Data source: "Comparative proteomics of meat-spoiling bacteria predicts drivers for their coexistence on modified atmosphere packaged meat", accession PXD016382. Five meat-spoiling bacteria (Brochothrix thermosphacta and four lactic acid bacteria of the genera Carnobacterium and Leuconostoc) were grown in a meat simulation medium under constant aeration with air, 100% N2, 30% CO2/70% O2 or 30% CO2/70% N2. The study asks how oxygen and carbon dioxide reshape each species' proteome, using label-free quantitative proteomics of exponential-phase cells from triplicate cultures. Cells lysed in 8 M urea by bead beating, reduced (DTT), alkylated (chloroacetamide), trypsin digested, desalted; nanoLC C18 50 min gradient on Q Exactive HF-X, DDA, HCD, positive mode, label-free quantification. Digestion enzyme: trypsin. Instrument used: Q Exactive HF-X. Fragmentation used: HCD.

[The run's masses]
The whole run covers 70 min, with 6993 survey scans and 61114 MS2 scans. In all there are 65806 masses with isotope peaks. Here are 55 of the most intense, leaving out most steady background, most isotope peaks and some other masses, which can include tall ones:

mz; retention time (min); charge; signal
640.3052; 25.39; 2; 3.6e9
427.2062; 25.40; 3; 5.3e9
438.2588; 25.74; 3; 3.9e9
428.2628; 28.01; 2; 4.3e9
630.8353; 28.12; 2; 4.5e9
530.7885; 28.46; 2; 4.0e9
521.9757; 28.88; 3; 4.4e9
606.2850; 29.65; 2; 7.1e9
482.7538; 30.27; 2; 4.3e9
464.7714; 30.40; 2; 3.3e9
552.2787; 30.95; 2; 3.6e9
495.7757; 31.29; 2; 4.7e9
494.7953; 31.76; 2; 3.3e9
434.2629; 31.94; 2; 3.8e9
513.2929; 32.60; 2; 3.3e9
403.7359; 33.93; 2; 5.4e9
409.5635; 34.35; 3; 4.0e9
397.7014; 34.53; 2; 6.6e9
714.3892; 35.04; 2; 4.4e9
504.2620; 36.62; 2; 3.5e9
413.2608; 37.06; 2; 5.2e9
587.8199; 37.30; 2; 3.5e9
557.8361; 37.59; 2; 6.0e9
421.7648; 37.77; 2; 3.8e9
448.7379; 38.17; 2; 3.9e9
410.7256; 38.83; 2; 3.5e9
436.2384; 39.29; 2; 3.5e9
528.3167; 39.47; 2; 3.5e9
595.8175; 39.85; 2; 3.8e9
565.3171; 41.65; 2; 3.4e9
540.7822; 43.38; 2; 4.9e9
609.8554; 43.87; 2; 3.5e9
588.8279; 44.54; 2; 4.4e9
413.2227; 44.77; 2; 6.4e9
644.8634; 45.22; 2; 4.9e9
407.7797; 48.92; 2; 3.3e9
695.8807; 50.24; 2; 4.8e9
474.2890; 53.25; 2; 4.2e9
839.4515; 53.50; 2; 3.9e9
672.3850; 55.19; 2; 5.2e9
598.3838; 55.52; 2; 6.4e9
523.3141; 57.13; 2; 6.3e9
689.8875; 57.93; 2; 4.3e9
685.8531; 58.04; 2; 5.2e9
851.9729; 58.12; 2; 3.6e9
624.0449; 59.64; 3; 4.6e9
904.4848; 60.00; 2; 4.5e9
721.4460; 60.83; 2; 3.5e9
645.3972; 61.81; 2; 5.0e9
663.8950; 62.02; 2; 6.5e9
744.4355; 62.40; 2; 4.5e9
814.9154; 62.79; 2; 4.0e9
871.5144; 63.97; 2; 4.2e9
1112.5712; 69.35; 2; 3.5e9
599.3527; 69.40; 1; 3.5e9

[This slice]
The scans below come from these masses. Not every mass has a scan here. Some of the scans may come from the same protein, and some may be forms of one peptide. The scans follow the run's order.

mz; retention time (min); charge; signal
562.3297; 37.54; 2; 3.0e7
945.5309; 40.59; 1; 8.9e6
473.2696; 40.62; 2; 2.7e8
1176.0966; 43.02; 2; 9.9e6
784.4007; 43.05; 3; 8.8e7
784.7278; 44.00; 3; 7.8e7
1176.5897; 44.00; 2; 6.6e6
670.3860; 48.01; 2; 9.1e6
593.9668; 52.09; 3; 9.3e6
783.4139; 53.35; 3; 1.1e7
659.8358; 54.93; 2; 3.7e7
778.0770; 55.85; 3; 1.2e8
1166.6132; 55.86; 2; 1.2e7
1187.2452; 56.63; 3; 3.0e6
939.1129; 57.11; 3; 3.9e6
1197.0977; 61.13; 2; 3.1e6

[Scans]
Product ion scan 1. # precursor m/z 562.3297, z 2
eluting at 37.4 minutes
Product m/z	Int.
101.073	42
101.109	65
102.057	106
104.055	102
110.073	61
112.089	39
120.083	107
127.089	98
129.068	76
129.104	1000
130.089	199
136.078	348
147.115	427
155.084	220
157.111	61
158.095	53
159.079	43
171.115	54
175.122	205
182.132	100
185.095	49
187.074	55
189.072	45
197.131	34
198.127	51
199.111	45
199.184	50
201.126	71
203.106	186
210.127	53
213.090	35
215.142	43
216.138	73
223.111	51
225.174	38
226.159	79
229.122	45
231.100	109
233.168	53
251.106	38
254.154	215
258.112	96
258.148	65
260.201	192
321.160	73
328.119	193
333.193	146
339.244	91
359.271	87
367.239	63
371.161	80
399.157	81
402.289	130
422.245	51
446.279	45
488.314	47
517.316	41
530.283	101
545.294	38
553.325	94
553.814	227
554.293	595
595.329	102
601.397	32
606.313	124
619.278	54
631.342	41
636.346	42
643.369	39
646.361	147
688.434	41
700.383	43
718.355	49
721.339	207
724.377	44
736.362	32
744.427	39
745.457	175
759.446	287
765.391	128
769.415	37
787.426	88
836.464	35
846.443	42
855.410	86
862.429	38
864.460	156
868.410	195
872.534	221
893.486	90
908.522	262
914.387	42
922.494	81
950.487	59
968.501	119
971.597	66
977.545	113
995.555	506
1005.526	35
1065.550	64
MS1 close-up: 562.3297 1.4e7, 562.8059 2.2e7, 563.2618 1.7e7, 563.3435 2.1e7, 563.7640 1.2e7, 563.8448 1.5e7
Rank 1: KSYGSLEVLK 0.99
Source protein: Amino acid ABC transporter ATP-binding protein (CKN69_07040, A0A2R8A3R1)
Peak assignments:
mz,ion
147.115,y1+
260.201,y2+
359.271,y3+
488.314,y4+
601.397,y5+
688.434,y6+
745.457,y7+
908.522,y8+
995.555,y9+
216.138,b2+
636.346,b6+
765.391,b7+
864.460,b8+
977.545,b9+
129.104,y1-H2O+
130.089,y1-NH3+
198.127,b2-H2O+
199.111,b2-NH3+
846.443,b8-H2O+
101.109,a1+
836.464,a8+
553.325,precursor-H2O++
553.814,precursor-NH3++
258.148,internal-GSL
102.057,Imm-E
136.078,Imm-Y
Probably mixed in: RLMEIGSYR, charge 2, m/z 562.81; its peaks: y1+ 175.122, b4+ 530.283, y5+ 595.329, b5+ 643.369, y6+ 724.377, b7+ 787.426, y7+ 855.410, b8+ 950.487, y8+ 968.501

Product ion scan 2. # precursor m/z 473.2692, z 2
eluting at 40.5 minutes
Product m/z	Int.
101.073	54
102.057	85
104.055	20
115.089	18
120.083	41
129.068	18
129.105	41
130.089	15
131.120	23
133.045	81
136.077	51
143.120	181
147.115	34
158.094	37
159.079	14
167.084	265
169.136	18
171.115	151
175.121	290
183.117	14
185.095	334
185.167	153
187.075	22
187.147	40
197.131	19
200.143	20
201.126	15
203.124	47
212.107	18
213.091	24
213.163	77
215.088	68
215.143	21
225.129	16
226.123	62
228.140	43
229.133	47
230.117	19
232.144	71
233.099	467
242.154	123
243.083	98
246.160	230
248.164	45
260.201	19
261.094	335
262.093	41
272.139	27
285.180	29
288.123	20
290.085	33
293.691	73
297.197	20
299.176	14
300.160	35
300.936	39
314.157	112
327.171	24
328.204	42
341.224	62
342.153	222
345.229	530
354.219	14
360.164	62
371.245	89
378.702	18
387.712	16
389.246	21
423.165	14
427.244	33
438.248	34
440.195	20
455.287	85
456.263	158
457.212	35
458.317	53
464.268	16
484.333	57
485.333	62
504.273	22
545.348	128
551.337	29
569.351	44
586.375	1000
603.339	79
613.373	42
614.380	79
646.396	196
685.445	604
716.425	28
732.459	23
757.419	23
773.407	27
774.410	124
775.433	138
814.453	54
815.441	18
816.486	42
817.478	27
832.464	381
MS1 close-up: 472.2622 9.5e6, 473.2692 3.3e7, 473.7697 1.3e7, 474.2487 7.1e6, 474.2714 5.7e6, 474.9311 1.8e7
Rank 1: EMVLQVAR 0.98
Source protein: Glutamyl aminopeptidase (pepA, A0A5F0MEF5)
Peak assignments:
mz,ion
175.121,y1+
246.160,y2+
345.229,y3+
586.375,y5+
293.691,y5++
685.445,y6+
816.486,y7+
261.094,b2+
360.164,b3+
158.094,y1-NH3+
229.133,y2-NH3+
328.204,y3-NH3+
456.263,y4-NH3+
569.351,y5-NH3+
285.180,y5-NH3++
243.083,b2-H2O+
342.153,b3-H2O+
102.057,a1+
233.099,a2+
464.268,precursor-H2O++
185.167,internal-VL-CO
213.163,internal-VL
242.154,internal-LQ
299.176,internal-QVA
341.224,internal-VLQ
101.073,Imm-Q
104.055,Imm-M
Probably mixed in: GLC[+57.0215]ELPVR, charge 2, m/z 472.26; its peaks: b2+ 171.115, y3+ 371.245, y4+ 484.333, y5+ 613.373, y6+ 773.407

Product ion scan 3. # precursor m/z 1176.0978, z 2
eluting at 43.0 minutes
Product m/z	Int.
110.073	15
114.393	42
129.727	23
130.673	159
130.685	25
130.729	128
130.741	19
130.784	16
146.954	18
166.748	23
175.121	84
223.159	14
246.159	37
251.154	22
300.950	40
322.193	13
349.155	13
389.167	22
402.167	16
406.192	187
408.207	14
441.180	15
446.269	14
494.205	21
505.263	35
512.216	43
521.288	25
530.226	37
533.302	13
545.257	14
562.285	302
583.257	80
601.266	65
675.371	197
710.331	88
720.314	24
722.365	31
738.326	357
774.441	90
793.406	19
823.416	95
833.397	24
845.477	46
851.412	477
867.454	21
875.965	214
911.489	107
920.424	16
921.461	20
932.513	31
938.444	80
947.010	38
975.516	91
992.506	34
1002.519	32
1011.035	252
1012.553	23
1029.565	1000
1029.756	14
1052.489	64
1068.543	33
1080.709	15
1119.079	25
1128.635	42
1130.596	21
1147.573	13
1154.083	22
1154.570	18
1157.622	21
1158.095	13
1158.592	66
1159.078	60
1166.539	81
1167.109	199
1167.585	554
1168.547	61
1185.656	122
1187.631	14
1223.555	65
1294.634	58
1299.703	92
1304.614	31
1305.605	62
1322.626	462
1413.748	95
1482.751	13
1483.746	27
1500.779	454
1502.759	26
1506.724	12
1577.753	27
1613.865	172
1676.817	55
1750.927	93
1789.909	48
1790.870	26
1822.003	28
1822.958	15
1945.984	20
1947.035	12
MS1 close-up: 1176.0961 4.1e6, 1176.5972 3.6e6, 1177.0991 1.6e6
Rank 1: GGTDAGAAHISNNGVPSAVIGVC[+57.0215]AR 0.99
Source protein: Glutamyl aminopeptidase (pepA, A0A5F0MEF5)
Peak assignments:
mz,ion
175.121,y1+
246.159,y2+
406.192,y3+
505.263,y4+
562.285,y5+
675.371,y6+
774.441,y7+
845.477,y8+
932.513,y9+
1029.565,y10+
1128.635,y11+
1185.656,y12+
1299.703,y13+
1413.748,y14+
1500.779,y15+
1613.865,y16+
1750.927,y17+
875.965,y17++
911.489,y18++
947.010,y19++
975.516,y20++
1011.035,y21++
1068.543,y22++
1119.079,y23++
402.167,b5+
530.226,b7+
601.266,b8+
738.326,b9+
851.412,b10+
938.444,b11+
1052.489,b12+
1166.539,b13+
1223.555,b14+
1322.626,b15+
1506.724,b17+
1577.753,b18+
1676.817,b19+
1789.909,b20+
1945.984,b22+
389.167,y3-NH3+
545.257,y5-NH3+
1483.746,y15-NH3+
867.454,y17-NH3++
1002.519,y21-NH3++
441.180,b6-H2O+
512.216,b7-H2O+
583.257,b8-H2O+
720.314,b9-H2O+
833.397,b10-H2O+
1304.614,b15-H2O+
1305.605,b15-NH3+
710.331,a9+
823.416,a10+
1294.634,a15+
1167.585,precursor-NH3++
223.159,internal-HI-CO
251.154,internal-HI
322.193,internal-AHI
110.073,Imm-H

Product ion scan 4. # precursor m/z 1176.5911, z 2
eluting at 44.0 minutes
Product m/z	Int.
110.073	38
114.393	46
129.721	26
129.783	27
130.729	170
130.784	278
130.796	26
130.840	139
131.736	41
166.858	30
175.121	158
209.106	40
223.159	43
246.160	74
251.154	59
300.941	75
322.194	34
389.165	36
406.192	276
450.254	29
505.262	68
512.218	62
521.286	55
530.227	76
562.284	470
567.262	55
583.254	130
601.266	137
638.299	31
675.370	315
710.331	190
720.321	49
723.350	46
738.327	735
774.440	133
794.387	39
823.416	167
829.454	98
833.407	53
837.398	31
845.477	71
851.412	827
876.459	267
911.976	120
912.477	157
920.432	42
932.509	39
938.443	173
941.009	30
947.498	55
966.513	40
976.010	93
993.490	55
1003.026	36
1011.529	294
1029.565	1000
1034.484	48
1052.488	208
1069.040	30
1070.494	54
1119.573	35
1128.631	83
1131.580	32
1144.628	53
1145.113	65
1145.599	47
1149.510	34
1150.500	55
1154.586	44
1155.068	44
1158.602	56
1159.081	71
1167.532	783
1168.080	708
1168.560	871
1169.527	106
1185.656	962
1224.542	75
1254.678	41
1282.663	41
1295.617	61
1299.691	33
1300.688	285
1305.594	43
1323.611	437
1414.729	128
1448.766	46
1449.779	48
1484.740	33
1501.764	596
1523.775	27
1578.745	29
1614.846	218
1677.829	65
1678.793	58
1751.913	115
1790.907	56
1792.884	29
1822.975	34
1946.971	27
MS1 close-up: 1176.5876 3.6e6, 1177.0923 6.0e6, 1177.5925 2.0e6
Against scan 3, the neutral mass is about 0.99 Da heavier. The peaks in common include scan 3's y5+, y6+, y7+, y8+, y9+, y10+, y11+ and y12+. Moved by the same mass: scan 3's b14+ to 1224.542, b15+ to 1323.611, b18+ to 1578.745, b20+ to 1790.907, b22+ to 1946.971.
Rank 1: GGTDAGAAHISNN[+0.9840]GVPSAVIGVC[+57.0215]AR 0.99
Source protein: Glutamyl aminopeptidase (pepA, A0A5F0MEF5)
Peak assignments:
mz,ion
175.121,y1+
246.160,y2+
406.192,y3+
505.262,y4+
562.284,y5+
675.370,y6+
774.440,y7+
845.477,y8+
932.509,y9+
1029.565,y10+
1128.631,y11+
1185.656,y12+
1300.688,y13+
1414.729,y14+
1501.764,y15+
1614.846,y16+
1751.913,y17+
876.459,y17++
911.976,y18++
947.498,y19++
976.010,y20++
1011.529,y21++
1069.040,y22++
1119.573,y23++
530.227,b7+
601.266,b8+
738.327,b9+
851.412,b10+
938.443,b11+
1052.488,b12+
1224.542,b14+
1323.611,b15+
1578.745,b18+
1790.907,b20+
1946.971,b22+
389.165,y3-NH3+
1484.740,y15-NH3+
512.218,b7-H2O+
583.254,b8-H2O+
720.321,b9-H2O+
833.407,b10-H2O+
920.432,b11-H2O+
1034.484,b12-H2O+
1149.510,b13-H2O+
1150.500,b13-NH3+
1305.594,b15-H2O+
710.331,a9+
823.416,a10+
1295.617,a15+
1168.080,precursor-NH3++
209.106,internal-AH
223.159,internal-HI-CO
251.154,internal-HI
322.194,internal-AHI
110.073,Imm-H
912.477,y18++ iso1

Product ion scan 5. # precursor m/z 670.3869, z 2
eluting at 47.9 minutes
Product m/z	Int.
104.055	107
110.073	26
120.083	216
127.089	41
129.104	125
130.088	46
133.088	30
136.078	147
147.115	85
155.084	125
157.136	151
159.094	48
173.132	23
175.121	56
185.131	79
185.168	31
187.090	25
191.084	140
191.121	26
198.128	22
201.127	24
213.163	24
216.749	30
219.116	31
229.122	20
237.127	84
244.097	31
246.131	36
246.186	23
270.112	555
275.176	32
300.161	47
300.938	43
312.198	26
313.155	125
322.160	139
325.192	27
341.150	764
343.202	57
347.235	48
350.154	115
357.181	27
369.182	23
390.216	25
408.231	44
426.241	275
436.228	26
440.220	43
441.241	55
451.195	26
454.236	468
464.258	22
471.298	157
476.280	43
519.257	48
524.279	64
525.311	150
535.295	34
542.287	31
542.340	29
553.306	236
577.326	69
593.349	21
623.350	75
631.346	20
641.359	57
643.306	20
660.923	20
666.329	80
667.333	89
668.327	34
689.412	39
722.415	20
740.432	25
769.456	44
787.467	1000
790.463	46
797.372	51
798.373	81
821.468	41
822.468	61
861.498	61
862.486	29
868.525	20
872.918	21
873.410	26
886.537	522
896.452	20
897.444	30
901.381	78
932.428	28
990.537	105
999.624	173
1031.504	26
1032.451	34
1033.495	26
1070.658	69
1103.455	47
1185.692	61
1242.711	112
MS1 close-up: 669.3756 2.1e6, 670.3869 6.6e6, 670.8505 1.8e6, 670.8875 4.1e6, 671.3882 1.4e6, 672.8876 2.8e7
Rank 1: PGDAIVPLTETVK 0.99
Source protein: Glutamyl aminopeptidase (pepA, A0A5F0MEF5)
Peak assignments:
mz,ion
147.115,y1+
246.186,y2+
347.235,y3+
476.280,y4+
577.326,y5+
787.467,y7+
886.537,y8+
999.624,y9+
1070.658,y10+
1185.692,y11+
593.349,y11++
1242.711,y12+
155.084,b2+
270.112,b3+
341.150,b4+
454.236,b5+
553.306,b6+
129.104,y1-H2O+
130.088,y1-NH3+
769.456,y7-H2O+
868.525,y8-H2O+
436.228,b5-H2O+
535.295,b6-H2O+
127.089,a2+
313.155,a4+
426.241,a5+
525.311,a6+
157.136,internal-AI-CO
173.132,internal-TV-CO
185.131,internal-AI
185.168,internal-IV-CO
201.127,internal-TV
213.163,internal-IV
244.097,internal-GDA
300.161,internal-DAI
312.198,internal-PLT
357.181,internal-GDAI
441.241,internal-PLTE
542.287,internal-PLTET
641.359,internal-PLTETV

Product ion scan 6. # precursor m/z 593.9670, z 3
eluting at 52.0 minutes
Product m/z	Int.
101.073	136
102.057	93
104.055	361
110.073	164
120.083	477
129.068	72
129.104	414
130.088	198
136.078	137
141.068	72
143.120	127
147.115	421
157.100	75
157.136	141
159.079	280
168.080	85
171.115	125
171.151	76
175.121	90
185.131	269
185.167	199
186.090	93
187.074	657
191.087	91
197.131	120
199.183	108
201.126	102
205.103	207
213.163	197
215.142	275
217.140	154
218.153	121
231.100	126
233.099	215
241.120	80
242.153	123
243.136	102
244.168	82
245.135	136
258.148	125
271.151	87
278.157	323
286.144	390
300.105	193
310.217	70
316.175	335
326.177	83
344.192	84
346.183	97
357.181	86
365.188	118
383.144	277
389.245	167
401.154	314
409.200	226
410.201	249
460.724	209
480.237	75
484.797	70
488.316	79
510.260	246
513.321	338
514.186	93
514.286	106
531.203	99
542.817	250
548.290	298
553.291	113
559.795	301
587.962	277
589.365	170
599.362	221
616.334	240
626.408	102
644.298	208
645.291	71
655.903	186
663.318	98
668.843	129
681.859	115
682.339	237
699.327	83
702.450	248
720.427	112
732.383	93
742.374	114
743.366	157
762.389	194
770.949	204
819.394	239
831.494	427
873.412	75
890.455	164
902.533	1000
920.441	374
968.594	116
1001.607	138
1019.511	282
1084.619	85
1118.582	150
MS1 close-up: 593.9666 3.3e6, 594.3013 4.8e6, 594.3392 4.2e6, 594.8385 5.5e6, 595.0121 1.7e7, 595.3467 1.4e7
Rank 1: QGMTMIVVTHEMGFAK 0.99
Source protein: Amino acid ABC transporter ATP-binding protein (CKN69_07040, A0A2R8A3R1)
Peak assignments:
mz,ion
147.115,y1+
218.153,y2+
553.291,y5+
682.339,y6+
819.394,y7+
410.201,y7++
920.441,y8+
460.724,y8++
1019.511,y9+
510.260,y9++
1118.582,y10+
559.795,y10++
616.334,y11++
681.859,y12++
732.383,y13++
186.090,b2+
129.104,y1-H2O+
130.088,y1-NH3+
201.126,y2-NH3+
168.080,b2-H2O+
300.105,b3-NH3+
401.154,b4-NH3+
644.298,b6-H2O+
743.366,b7-H2O+
699.327,b13-H2O++
101.073,a1+
587.962,precursor-H2O+++
346.183,internal-TMI
102.057,Imm-E
104.055,Imm-M
110.073,Imm-H
120.083,Imm-F

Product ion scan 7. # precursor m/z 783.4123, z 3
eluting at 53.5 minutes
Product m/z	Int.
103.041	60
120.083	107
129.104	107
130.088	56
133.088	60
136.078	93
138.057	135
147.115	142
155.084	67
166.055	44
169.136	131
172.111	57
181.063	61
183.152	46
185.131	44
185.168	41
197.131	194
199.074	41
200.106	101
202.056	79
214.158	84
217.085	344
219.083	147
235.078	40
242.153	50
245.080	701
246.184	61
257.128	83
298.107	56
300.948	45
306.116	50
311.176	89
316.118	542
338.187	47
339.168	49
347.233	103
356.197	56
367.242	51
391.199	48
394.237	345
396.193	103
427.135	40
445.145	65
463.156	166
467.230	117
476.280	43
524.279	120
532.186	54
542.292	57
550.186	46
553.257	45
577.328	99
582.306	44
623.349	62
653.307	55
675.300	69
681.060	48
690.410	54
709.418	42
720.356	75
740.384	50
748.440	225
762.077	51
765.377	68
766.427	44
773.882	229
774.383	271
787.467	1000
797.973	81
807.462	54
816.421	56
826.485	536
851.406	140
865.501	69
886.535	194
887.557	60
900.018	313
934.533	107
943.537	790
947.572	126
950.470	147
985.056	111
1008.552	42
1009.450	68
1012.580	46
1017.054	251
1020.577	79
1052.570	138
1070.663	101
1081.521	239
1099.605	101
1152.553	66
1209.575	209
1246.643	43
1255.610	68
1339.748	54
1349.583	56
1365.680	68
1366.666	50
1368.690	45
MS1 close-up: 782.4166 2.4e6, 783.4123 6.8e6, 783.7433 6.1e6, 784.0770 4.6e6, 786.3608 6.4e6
Relative to scan 5, this peptide measures about 1008.46 Da heavier. The peaks in common include that scan's y1+, y2+, y3+, y4+, y5+, y7+, y8+ and y10+. Moved by the same mass: that scan's b4+ to 1349.583 (b13+ here).
Rank 1: DEAM[+15.9949]SFGVRPGDAIVPLTETVK 0.99
Source protein: Glutamyl aminopeptidase (pepA, A0A5F0MEF5)
Peak assignments:
mz,ion
147.115,y1+
246.184,y2+
347.233,y3+
476.280,y4+
577.328,y5+
690.410,y6+
787.467,y7+
394.237,y7++
886.535,y8+
1070.663,y10+
748.440,y14++
797.973,y15++
826.485,y16++
900.018,y17++
943.537,y18++
1017.054,y19++
1052.570,y20++
245.080,b2+
316.118,b3+
463.156,b4+
550.186,b5+
1009.450,b9+
1349.583,b13+
675.300,b13++
129.104,y1-H2O+
130.088,y1-NH3+
934.533,y18-H2O++
985.056,y19-CH4SO++
1020.577,y20-CH4SO++
298.107,b3-H2O+
445.145,b4-H2O+
217.085,a2+
762.077,precursor-CH4SO+++
155.084,internal-PG
169.136,internal-VP-CO
185.131,internal-AI
197.131,internal-VP
219.083,internal-AM[+15.9949]
235.078,internal-M[+15.9949]S
306.116,internal-AM[+15.9949]S
542.292,internal-PLTET
120.083,Imm-F
Probably mixed in: QAGVGAMVMSEISER, charge 2, m/z 782.89; its peaks: b2+ 200.106, b3+ 257.128, b4+ 356.197, y3+ 391.199, y7+ 851.406, y8+ 950.470, y9+ 1081.521, y10+ 1152.553, y11+ 1209.575

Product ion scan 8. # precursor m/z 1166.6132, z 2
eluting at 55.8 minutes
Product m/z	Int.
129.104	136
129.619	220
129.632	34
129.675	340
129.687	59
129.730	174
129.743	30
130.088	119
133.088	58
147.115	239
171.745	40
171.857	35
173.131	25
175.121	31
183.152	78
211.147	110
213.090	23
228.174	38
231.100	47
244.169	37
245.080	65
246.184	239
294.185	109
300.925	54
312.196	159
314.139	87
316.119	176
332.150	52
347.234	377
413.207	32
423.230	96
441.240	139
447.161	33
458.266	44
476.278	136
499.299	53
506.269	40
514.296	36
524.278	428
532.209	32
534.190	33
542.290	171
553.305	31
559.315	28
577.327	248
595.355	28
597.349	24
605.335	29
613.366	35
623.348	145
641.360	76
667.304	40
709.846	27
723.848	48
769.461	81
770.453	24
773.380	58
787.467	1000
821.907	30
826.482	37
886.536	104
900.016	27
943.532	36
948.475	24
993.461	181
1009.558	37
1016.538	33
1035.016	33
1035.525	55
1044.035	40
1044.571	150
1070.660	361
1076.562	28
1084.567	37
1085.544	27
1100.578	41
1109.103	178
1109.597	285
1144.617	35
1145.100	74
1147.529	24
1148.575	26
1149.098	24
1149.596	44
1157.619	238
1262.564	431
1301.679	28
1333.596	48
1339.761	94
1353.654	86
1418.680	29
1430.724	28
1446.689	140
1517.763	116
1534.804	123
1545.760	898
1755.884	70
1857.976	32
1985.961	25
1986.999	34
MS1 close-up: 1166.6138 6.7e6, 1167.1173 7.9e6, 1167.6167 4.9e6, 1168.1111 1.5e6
Against scan 7, the neutral mass is about 16.00 Da lighter. Shared peaks include scan 7's y4+, y5+, y7+, y8+, y10+, y16++, y17++ and y18++. Shifted by that mass, divided by the ion's charge: that scan's b4+ to 447.161, b5+ to 534.190, b9+ to 993.461, b13+ to 1333.596, b13++ to 667.304.
Rank 1: DEAMSFGVRPGDAIVPLTETVK 0.99
Source protein: Glutamyl aminopeptidase (pepA, A0A5F0MEF5)
Peak assignments:
mz,ion
147.115,y1+
246.184,y2+
347.234,y3+
476.278,y4+
577.327,y5+
787.467,y7+
886.536,y8+
1070.660,y10+
1339.761,y13+
826.482,y16++
900.016,y17++
943.532,y18++
1044.571,y20++
1109.103,y21++
245.080,b2+
316.119,b3+
447.161,b4+
534.190,b5+
993.461,b9+
1147.529,b11+
1262.564,b12+
1333.596,b13+
667.304,b13++
1446.689,b14+
723.848,b14++
1545.760,b15+
773.380,b15++
821.907,b16++
1755.884,b17+
129.104,y1-H2O+
130.088,y1-NH3+
228.174,y2-H2O+
458.266,y4-H2O+
559.315,y5-H2O+
769.461,y7-H2O+
1100.578,y21-NH3++
1035.016,b20-H2O++
1517.763,a15+
1157.619,precursor-H2O++
183.152,internal-PL-CO
211.147,internal-PL
213.090,internal-TE-H2O
231.100,internal-TE
294.185,internal-PLT-H2O
312.196,internal-PLT
314.139,internal-TET-H2O
332.150,internal-TET
441.240,internal-PLTE
542.290,internal-PLTET
553.305,internal-PGDAIV
641.360,internal-PLTETV
1035.525,b20-H2O++ iso1
1109.597,y21++ iso1

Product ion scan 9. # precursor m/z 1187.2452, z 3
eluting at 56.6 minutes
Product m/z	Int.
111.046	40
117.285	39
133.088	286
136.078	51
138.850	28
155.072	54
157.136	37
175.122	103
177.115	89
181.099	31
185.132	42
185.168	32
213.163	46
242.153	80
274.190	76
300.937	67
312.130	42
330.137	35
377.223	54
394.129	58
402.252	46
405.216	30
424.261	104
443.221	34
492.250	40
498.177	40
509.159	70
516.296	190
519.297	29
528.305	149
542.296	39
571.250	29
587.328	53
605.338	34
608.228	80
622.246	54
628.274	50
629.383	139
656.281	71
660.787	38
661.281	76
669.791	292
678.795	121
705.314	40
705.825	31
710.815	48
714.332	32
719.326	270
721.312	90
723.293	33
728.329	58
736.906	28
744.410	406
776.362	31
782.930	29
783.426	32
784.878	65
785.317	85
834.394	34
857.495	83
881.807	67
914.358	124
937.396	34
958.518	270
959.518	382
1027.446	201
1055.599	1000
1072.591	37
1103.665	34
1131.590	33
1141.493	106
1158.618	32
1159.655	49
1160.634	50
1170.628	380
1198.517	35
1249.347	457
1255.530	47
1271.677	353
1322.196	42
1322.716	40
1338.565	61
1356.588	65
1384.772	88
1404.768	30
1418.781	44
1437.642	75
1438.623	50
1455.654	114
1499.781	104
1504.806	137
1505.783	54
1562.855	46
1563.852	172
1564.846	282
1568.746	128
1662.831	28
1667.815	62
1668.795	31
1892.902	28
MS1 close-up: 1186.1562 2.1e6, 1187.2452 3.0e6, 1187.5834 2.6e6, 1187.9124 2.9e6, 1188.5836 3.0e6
Rank 1: C[+57.0215]MNHLEEINGGTVIVDDYDLTDPTIDINQVR 0.99
Source protein: Amino acid ABC transporter ATP-binding protein (CKN69_07040, A0A2R8A3R1)
Peak assignments:
mz,ion
175.122,y1+
274.190,y2+
402.252,y3+
516.296,y4+
629.383,y5+
744.410,y6+
857.495,y7+
1055.599,y9+
528.305,y9++
1170.628,y10+
1271.677,y11+
1384.772,y12+
1499.781,y13+
1892.902,y16+
656.281,b5+
785.317,b6+
914.358,b7+
1027.446,b8+
1141.493,b9+
571.250,b9++
1198.517,b10+
1255.530,b11+
628.274,b11++
1356.588,b12+
678.795,b12++
1455.654,b13+
728.329,b13++
1568.746,b14+
784.878,b14++
1667.815,b15+
519.297,y9-H2O++
1338.565,b12-H2O+
669.791,b12-H2O++
1437.642,b13-H2O+
1438.623,b13-NH3+
719.326,b13-H2O++
776.362,b14-NH3++
185.168,internal-VI-CO
213.163,internal-VI
394.129,internal-DDY
443.221,internal-IVDD
509.159,internal-DDYD
136.078,Imm-Y

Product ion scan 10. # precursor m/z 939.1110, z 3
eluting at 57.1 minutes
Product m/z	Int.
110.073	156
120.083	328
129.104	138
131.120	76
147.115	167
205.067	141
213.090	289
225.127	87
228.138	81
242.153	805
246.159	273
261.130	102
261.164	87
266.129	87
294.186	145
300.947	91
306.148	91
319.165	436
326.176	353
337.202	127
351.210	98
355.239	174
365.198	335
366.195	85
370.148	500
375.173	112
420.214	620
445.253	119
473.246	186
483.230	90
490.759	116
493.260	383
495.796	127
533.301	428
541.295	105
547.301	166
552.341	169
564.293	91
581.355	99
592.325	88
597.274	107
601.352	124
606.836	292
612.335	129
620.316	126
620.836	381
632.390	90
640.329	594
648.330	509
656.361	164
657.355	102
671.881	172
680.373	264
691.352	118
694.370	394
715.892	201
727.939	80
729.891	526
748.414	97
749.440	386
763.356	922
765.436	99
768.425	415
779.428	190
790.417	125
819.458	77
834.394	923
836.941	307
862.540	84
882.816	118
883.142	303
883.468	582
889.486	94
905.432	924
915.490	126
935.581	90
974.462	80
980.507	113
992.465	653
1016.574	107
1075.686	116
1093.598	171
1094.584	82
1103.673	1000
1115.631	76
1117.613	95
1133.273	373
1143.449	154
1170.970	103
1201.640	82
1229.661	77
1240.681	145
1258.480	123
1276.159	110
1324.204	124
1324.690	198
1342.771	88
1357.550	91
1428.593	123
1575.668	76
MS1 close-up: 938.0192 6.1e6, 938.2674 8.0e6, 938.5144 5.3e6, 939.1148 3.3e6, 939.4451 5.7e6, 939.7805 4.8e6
Rank 1: GAVHQFKPDLFFAVDC[+47.9847]SAADDLTGDK 0.90
Source protein: Glutamyl aminopeptidase (pepA, A0A5F0MEF5)
Peak assignments:
mz,ion
147.115,y1+
319.165,y3+
420.214,y4+
533.301,y5+
648.330,y6+
763.356,y7+
834.394,y8+
905.432,y9+
992.465,y10+
1143.449,y11+
1258.480,y12+
1357.550,y13+
1428.593,y14+
1575.668,y15+
228.138,b3+
365.198,b4+
493.260,b5+
640.329,b6+
768.425,b7+
980.507,b9+
490.759,b9++
1093.598,b10+
547.301,b10++
620.836,b11++
694.370,b12++
729.891,b13++
779.428,b14++
836.941,b15++
129.104,y1-H2O+
974.462,y10-H2O+
337.202,a4+
612.335,a6+
213.090,internal-PD
261.164,internal-LF
266.129,internal-HQ
326.176,internal-PDL
473.246,internal-PDLF
541.295,internal-HQFK
620.316,internal-PDLFF
691.352,internal-PDLFFA
110.073,Imm-H
120.083,Imm-F

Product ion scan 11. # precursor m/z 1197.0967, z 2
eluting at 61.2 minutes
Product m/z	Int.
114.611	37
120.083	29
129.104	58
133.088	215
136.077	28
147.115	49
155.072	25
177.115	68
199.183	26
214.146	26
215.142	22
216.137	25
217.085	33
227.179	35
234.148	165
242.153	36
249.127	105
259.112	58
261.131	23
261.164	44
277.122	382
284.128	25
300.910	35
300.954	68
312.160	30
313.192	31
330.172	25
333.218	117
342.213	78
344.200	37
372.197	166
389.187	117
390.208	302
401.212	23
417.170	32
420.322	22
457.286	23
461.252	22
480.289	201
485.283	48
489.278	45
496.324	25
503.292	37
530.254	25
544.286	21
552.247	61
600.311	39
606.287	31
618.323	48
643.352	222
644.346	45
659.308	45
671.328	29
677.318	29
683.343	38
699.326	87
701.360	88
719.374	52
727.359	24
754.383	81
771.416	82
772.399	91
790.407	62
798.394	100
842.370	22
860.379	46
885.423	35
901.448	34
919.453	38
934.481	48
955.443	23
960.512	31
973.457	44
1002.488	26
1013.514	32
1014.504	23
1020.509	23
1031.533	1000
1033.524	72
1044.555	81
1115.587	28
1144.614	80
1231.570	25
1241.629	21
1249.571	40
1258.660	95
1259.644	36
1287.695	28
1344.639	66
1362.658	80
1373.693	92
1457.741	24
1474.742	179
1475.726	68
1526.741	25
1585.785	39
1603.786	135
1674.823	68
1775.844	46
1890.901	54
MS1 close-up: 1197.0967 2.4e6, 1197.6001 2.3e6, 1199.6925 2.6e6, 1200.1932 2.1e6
Rank 1: EFLLDTAETN[+0.9840]NIPYQYFVSK 0.80; else EFLLDTAETNN[+0.9840]IPYQYFVSK 0.20
The peaks do not settle the modification site.
Source protein: Glutamyl aminopeptidase (pepA, A0A5F0MEF5)
Peak assignments (first sequence):
mz,ion
147.115,y1+
234.148,y2+
333.218,y3+
480.289,y4+
643.352,y5+
771.416,y6+
934.481,y7+
1031.533,y8+
1144.614,y9+
1258.660,y10+
1373.693,y11+
1474.742,y12+
1603.786,y13+
1674.823,y14+
1890.901,y16+
1002.488,y17++
277.122,b2+
390.208,b3+
503.292,b4+
618.323,b5+
719.374,b6+
790.407,b7+
919.453,b8+
1020.509,b9+
1249.571,b11+
1362.658,b12+
129.104,y1-H2O+
216.137,y2-H2O+
754.383,y6-NH3+
1013.514,y8-H2O+
1014.504,y8-NH3+
1241.629,y10-NH3+
1585.785,y13-H2O+
259.112,b2-H2O+
372.197,b3-H2O+
485.283,b4-H2O+
600.311,b5-H2O+
701.360,b6-H2O+
772.399,b7-H2O+
901.448,b8-H2O+
1231.570,b11-H2O+
1344.639,b12-H2O+
249.127,a2+
199.183,internal-LL-CO
217.085,internal-DT
227.179,internal-LL
261.164,internal-FL
312.160,internal-LDT-H2O
330.172,internal-LDT
389.187,internal-PYQ
401.212,internal-LDTA
417.170,internal-DTAE
489.278,internal-FLLD
699.326,internal-PYQYF
798.394,internal-PYQYFV
120.083,Imm-F
136.077,Imm-Y

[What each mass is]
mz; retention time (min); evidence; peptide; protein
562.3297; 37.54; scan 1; KSYGSLEVLK; Amino acid ABC transporter ATP-binding protein (A0A2R8A3R1)
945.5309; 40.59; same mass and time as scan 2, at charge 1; EMVLQVAR; pepA
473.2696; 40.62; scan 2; EMVLQVAR; pepA
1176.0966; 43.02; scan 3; GGTDAGAAHISNNGVPSAVIGVC[+57.0215]AR; pepA
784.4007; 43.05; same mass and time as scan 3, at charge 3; GGTDAGAAHISNNGVPSAVIGVC[+57.0215]AR; pepA
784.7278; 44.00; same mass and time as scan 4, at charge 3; GGTDAGAAHISNN[+0.9840]GVPSAVIGVC[+57.0215]AR; pepA
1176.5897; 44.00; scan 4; GGTDAGAAHISNN[+0.9840]GVPSAVIGVC[+57.0215]AR; pepA
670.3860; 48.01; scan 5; PGDAIVPLTETVK; pepA
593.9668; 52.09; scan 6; QGMTMIVVTHEMGFAK; Amino acid ABC transporter ATP-binding protein (A0A2R8A3R1)
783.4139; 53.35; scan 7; DEAM[+15.9949]SFGVRPGDAIVPLTETVK; pepA
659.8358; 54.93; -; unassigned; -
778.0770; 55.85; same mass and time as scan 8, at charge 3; DEAMSFGVRPGDAIVPLTETVK; pepA
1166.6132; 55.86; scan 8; DEAMSFGVRPGDAIVPLTETVK; pepA
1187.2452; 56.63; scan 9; C[+57.0215]MNHLEEINGGTVIVDDYDLTDPTIDINQVR; Amino acid ABC transporter ATP-binding protein (A0A2R8A3R1)
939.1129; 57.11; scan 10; GAVHQFKPDLFFAVDC[+47.9847]SAADDLTGDK; pepA
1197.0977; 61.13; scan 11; EFLLDTAETN[+0.9840]NIPYQYFVSK (site uncertain); pepA

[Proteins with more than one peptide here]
- Scans 1, 6 and 9: 3 peptides of Amino acid ABC transporter ATP-binding protein (CKN69_07040, A0A2R8A3R1). These scans cover residues 11-20, 48-78 and 187-202 of its 242 residues.
- Scans 2, 3, 4, 5, 7, 8, 10 and 11: 6 peptides of Glutamyl aminopeptidase (pepA, A0A5F0MEF5). These scans cover residues 148-169, 223-248, 275-319 and 338-345 of its 359 residues.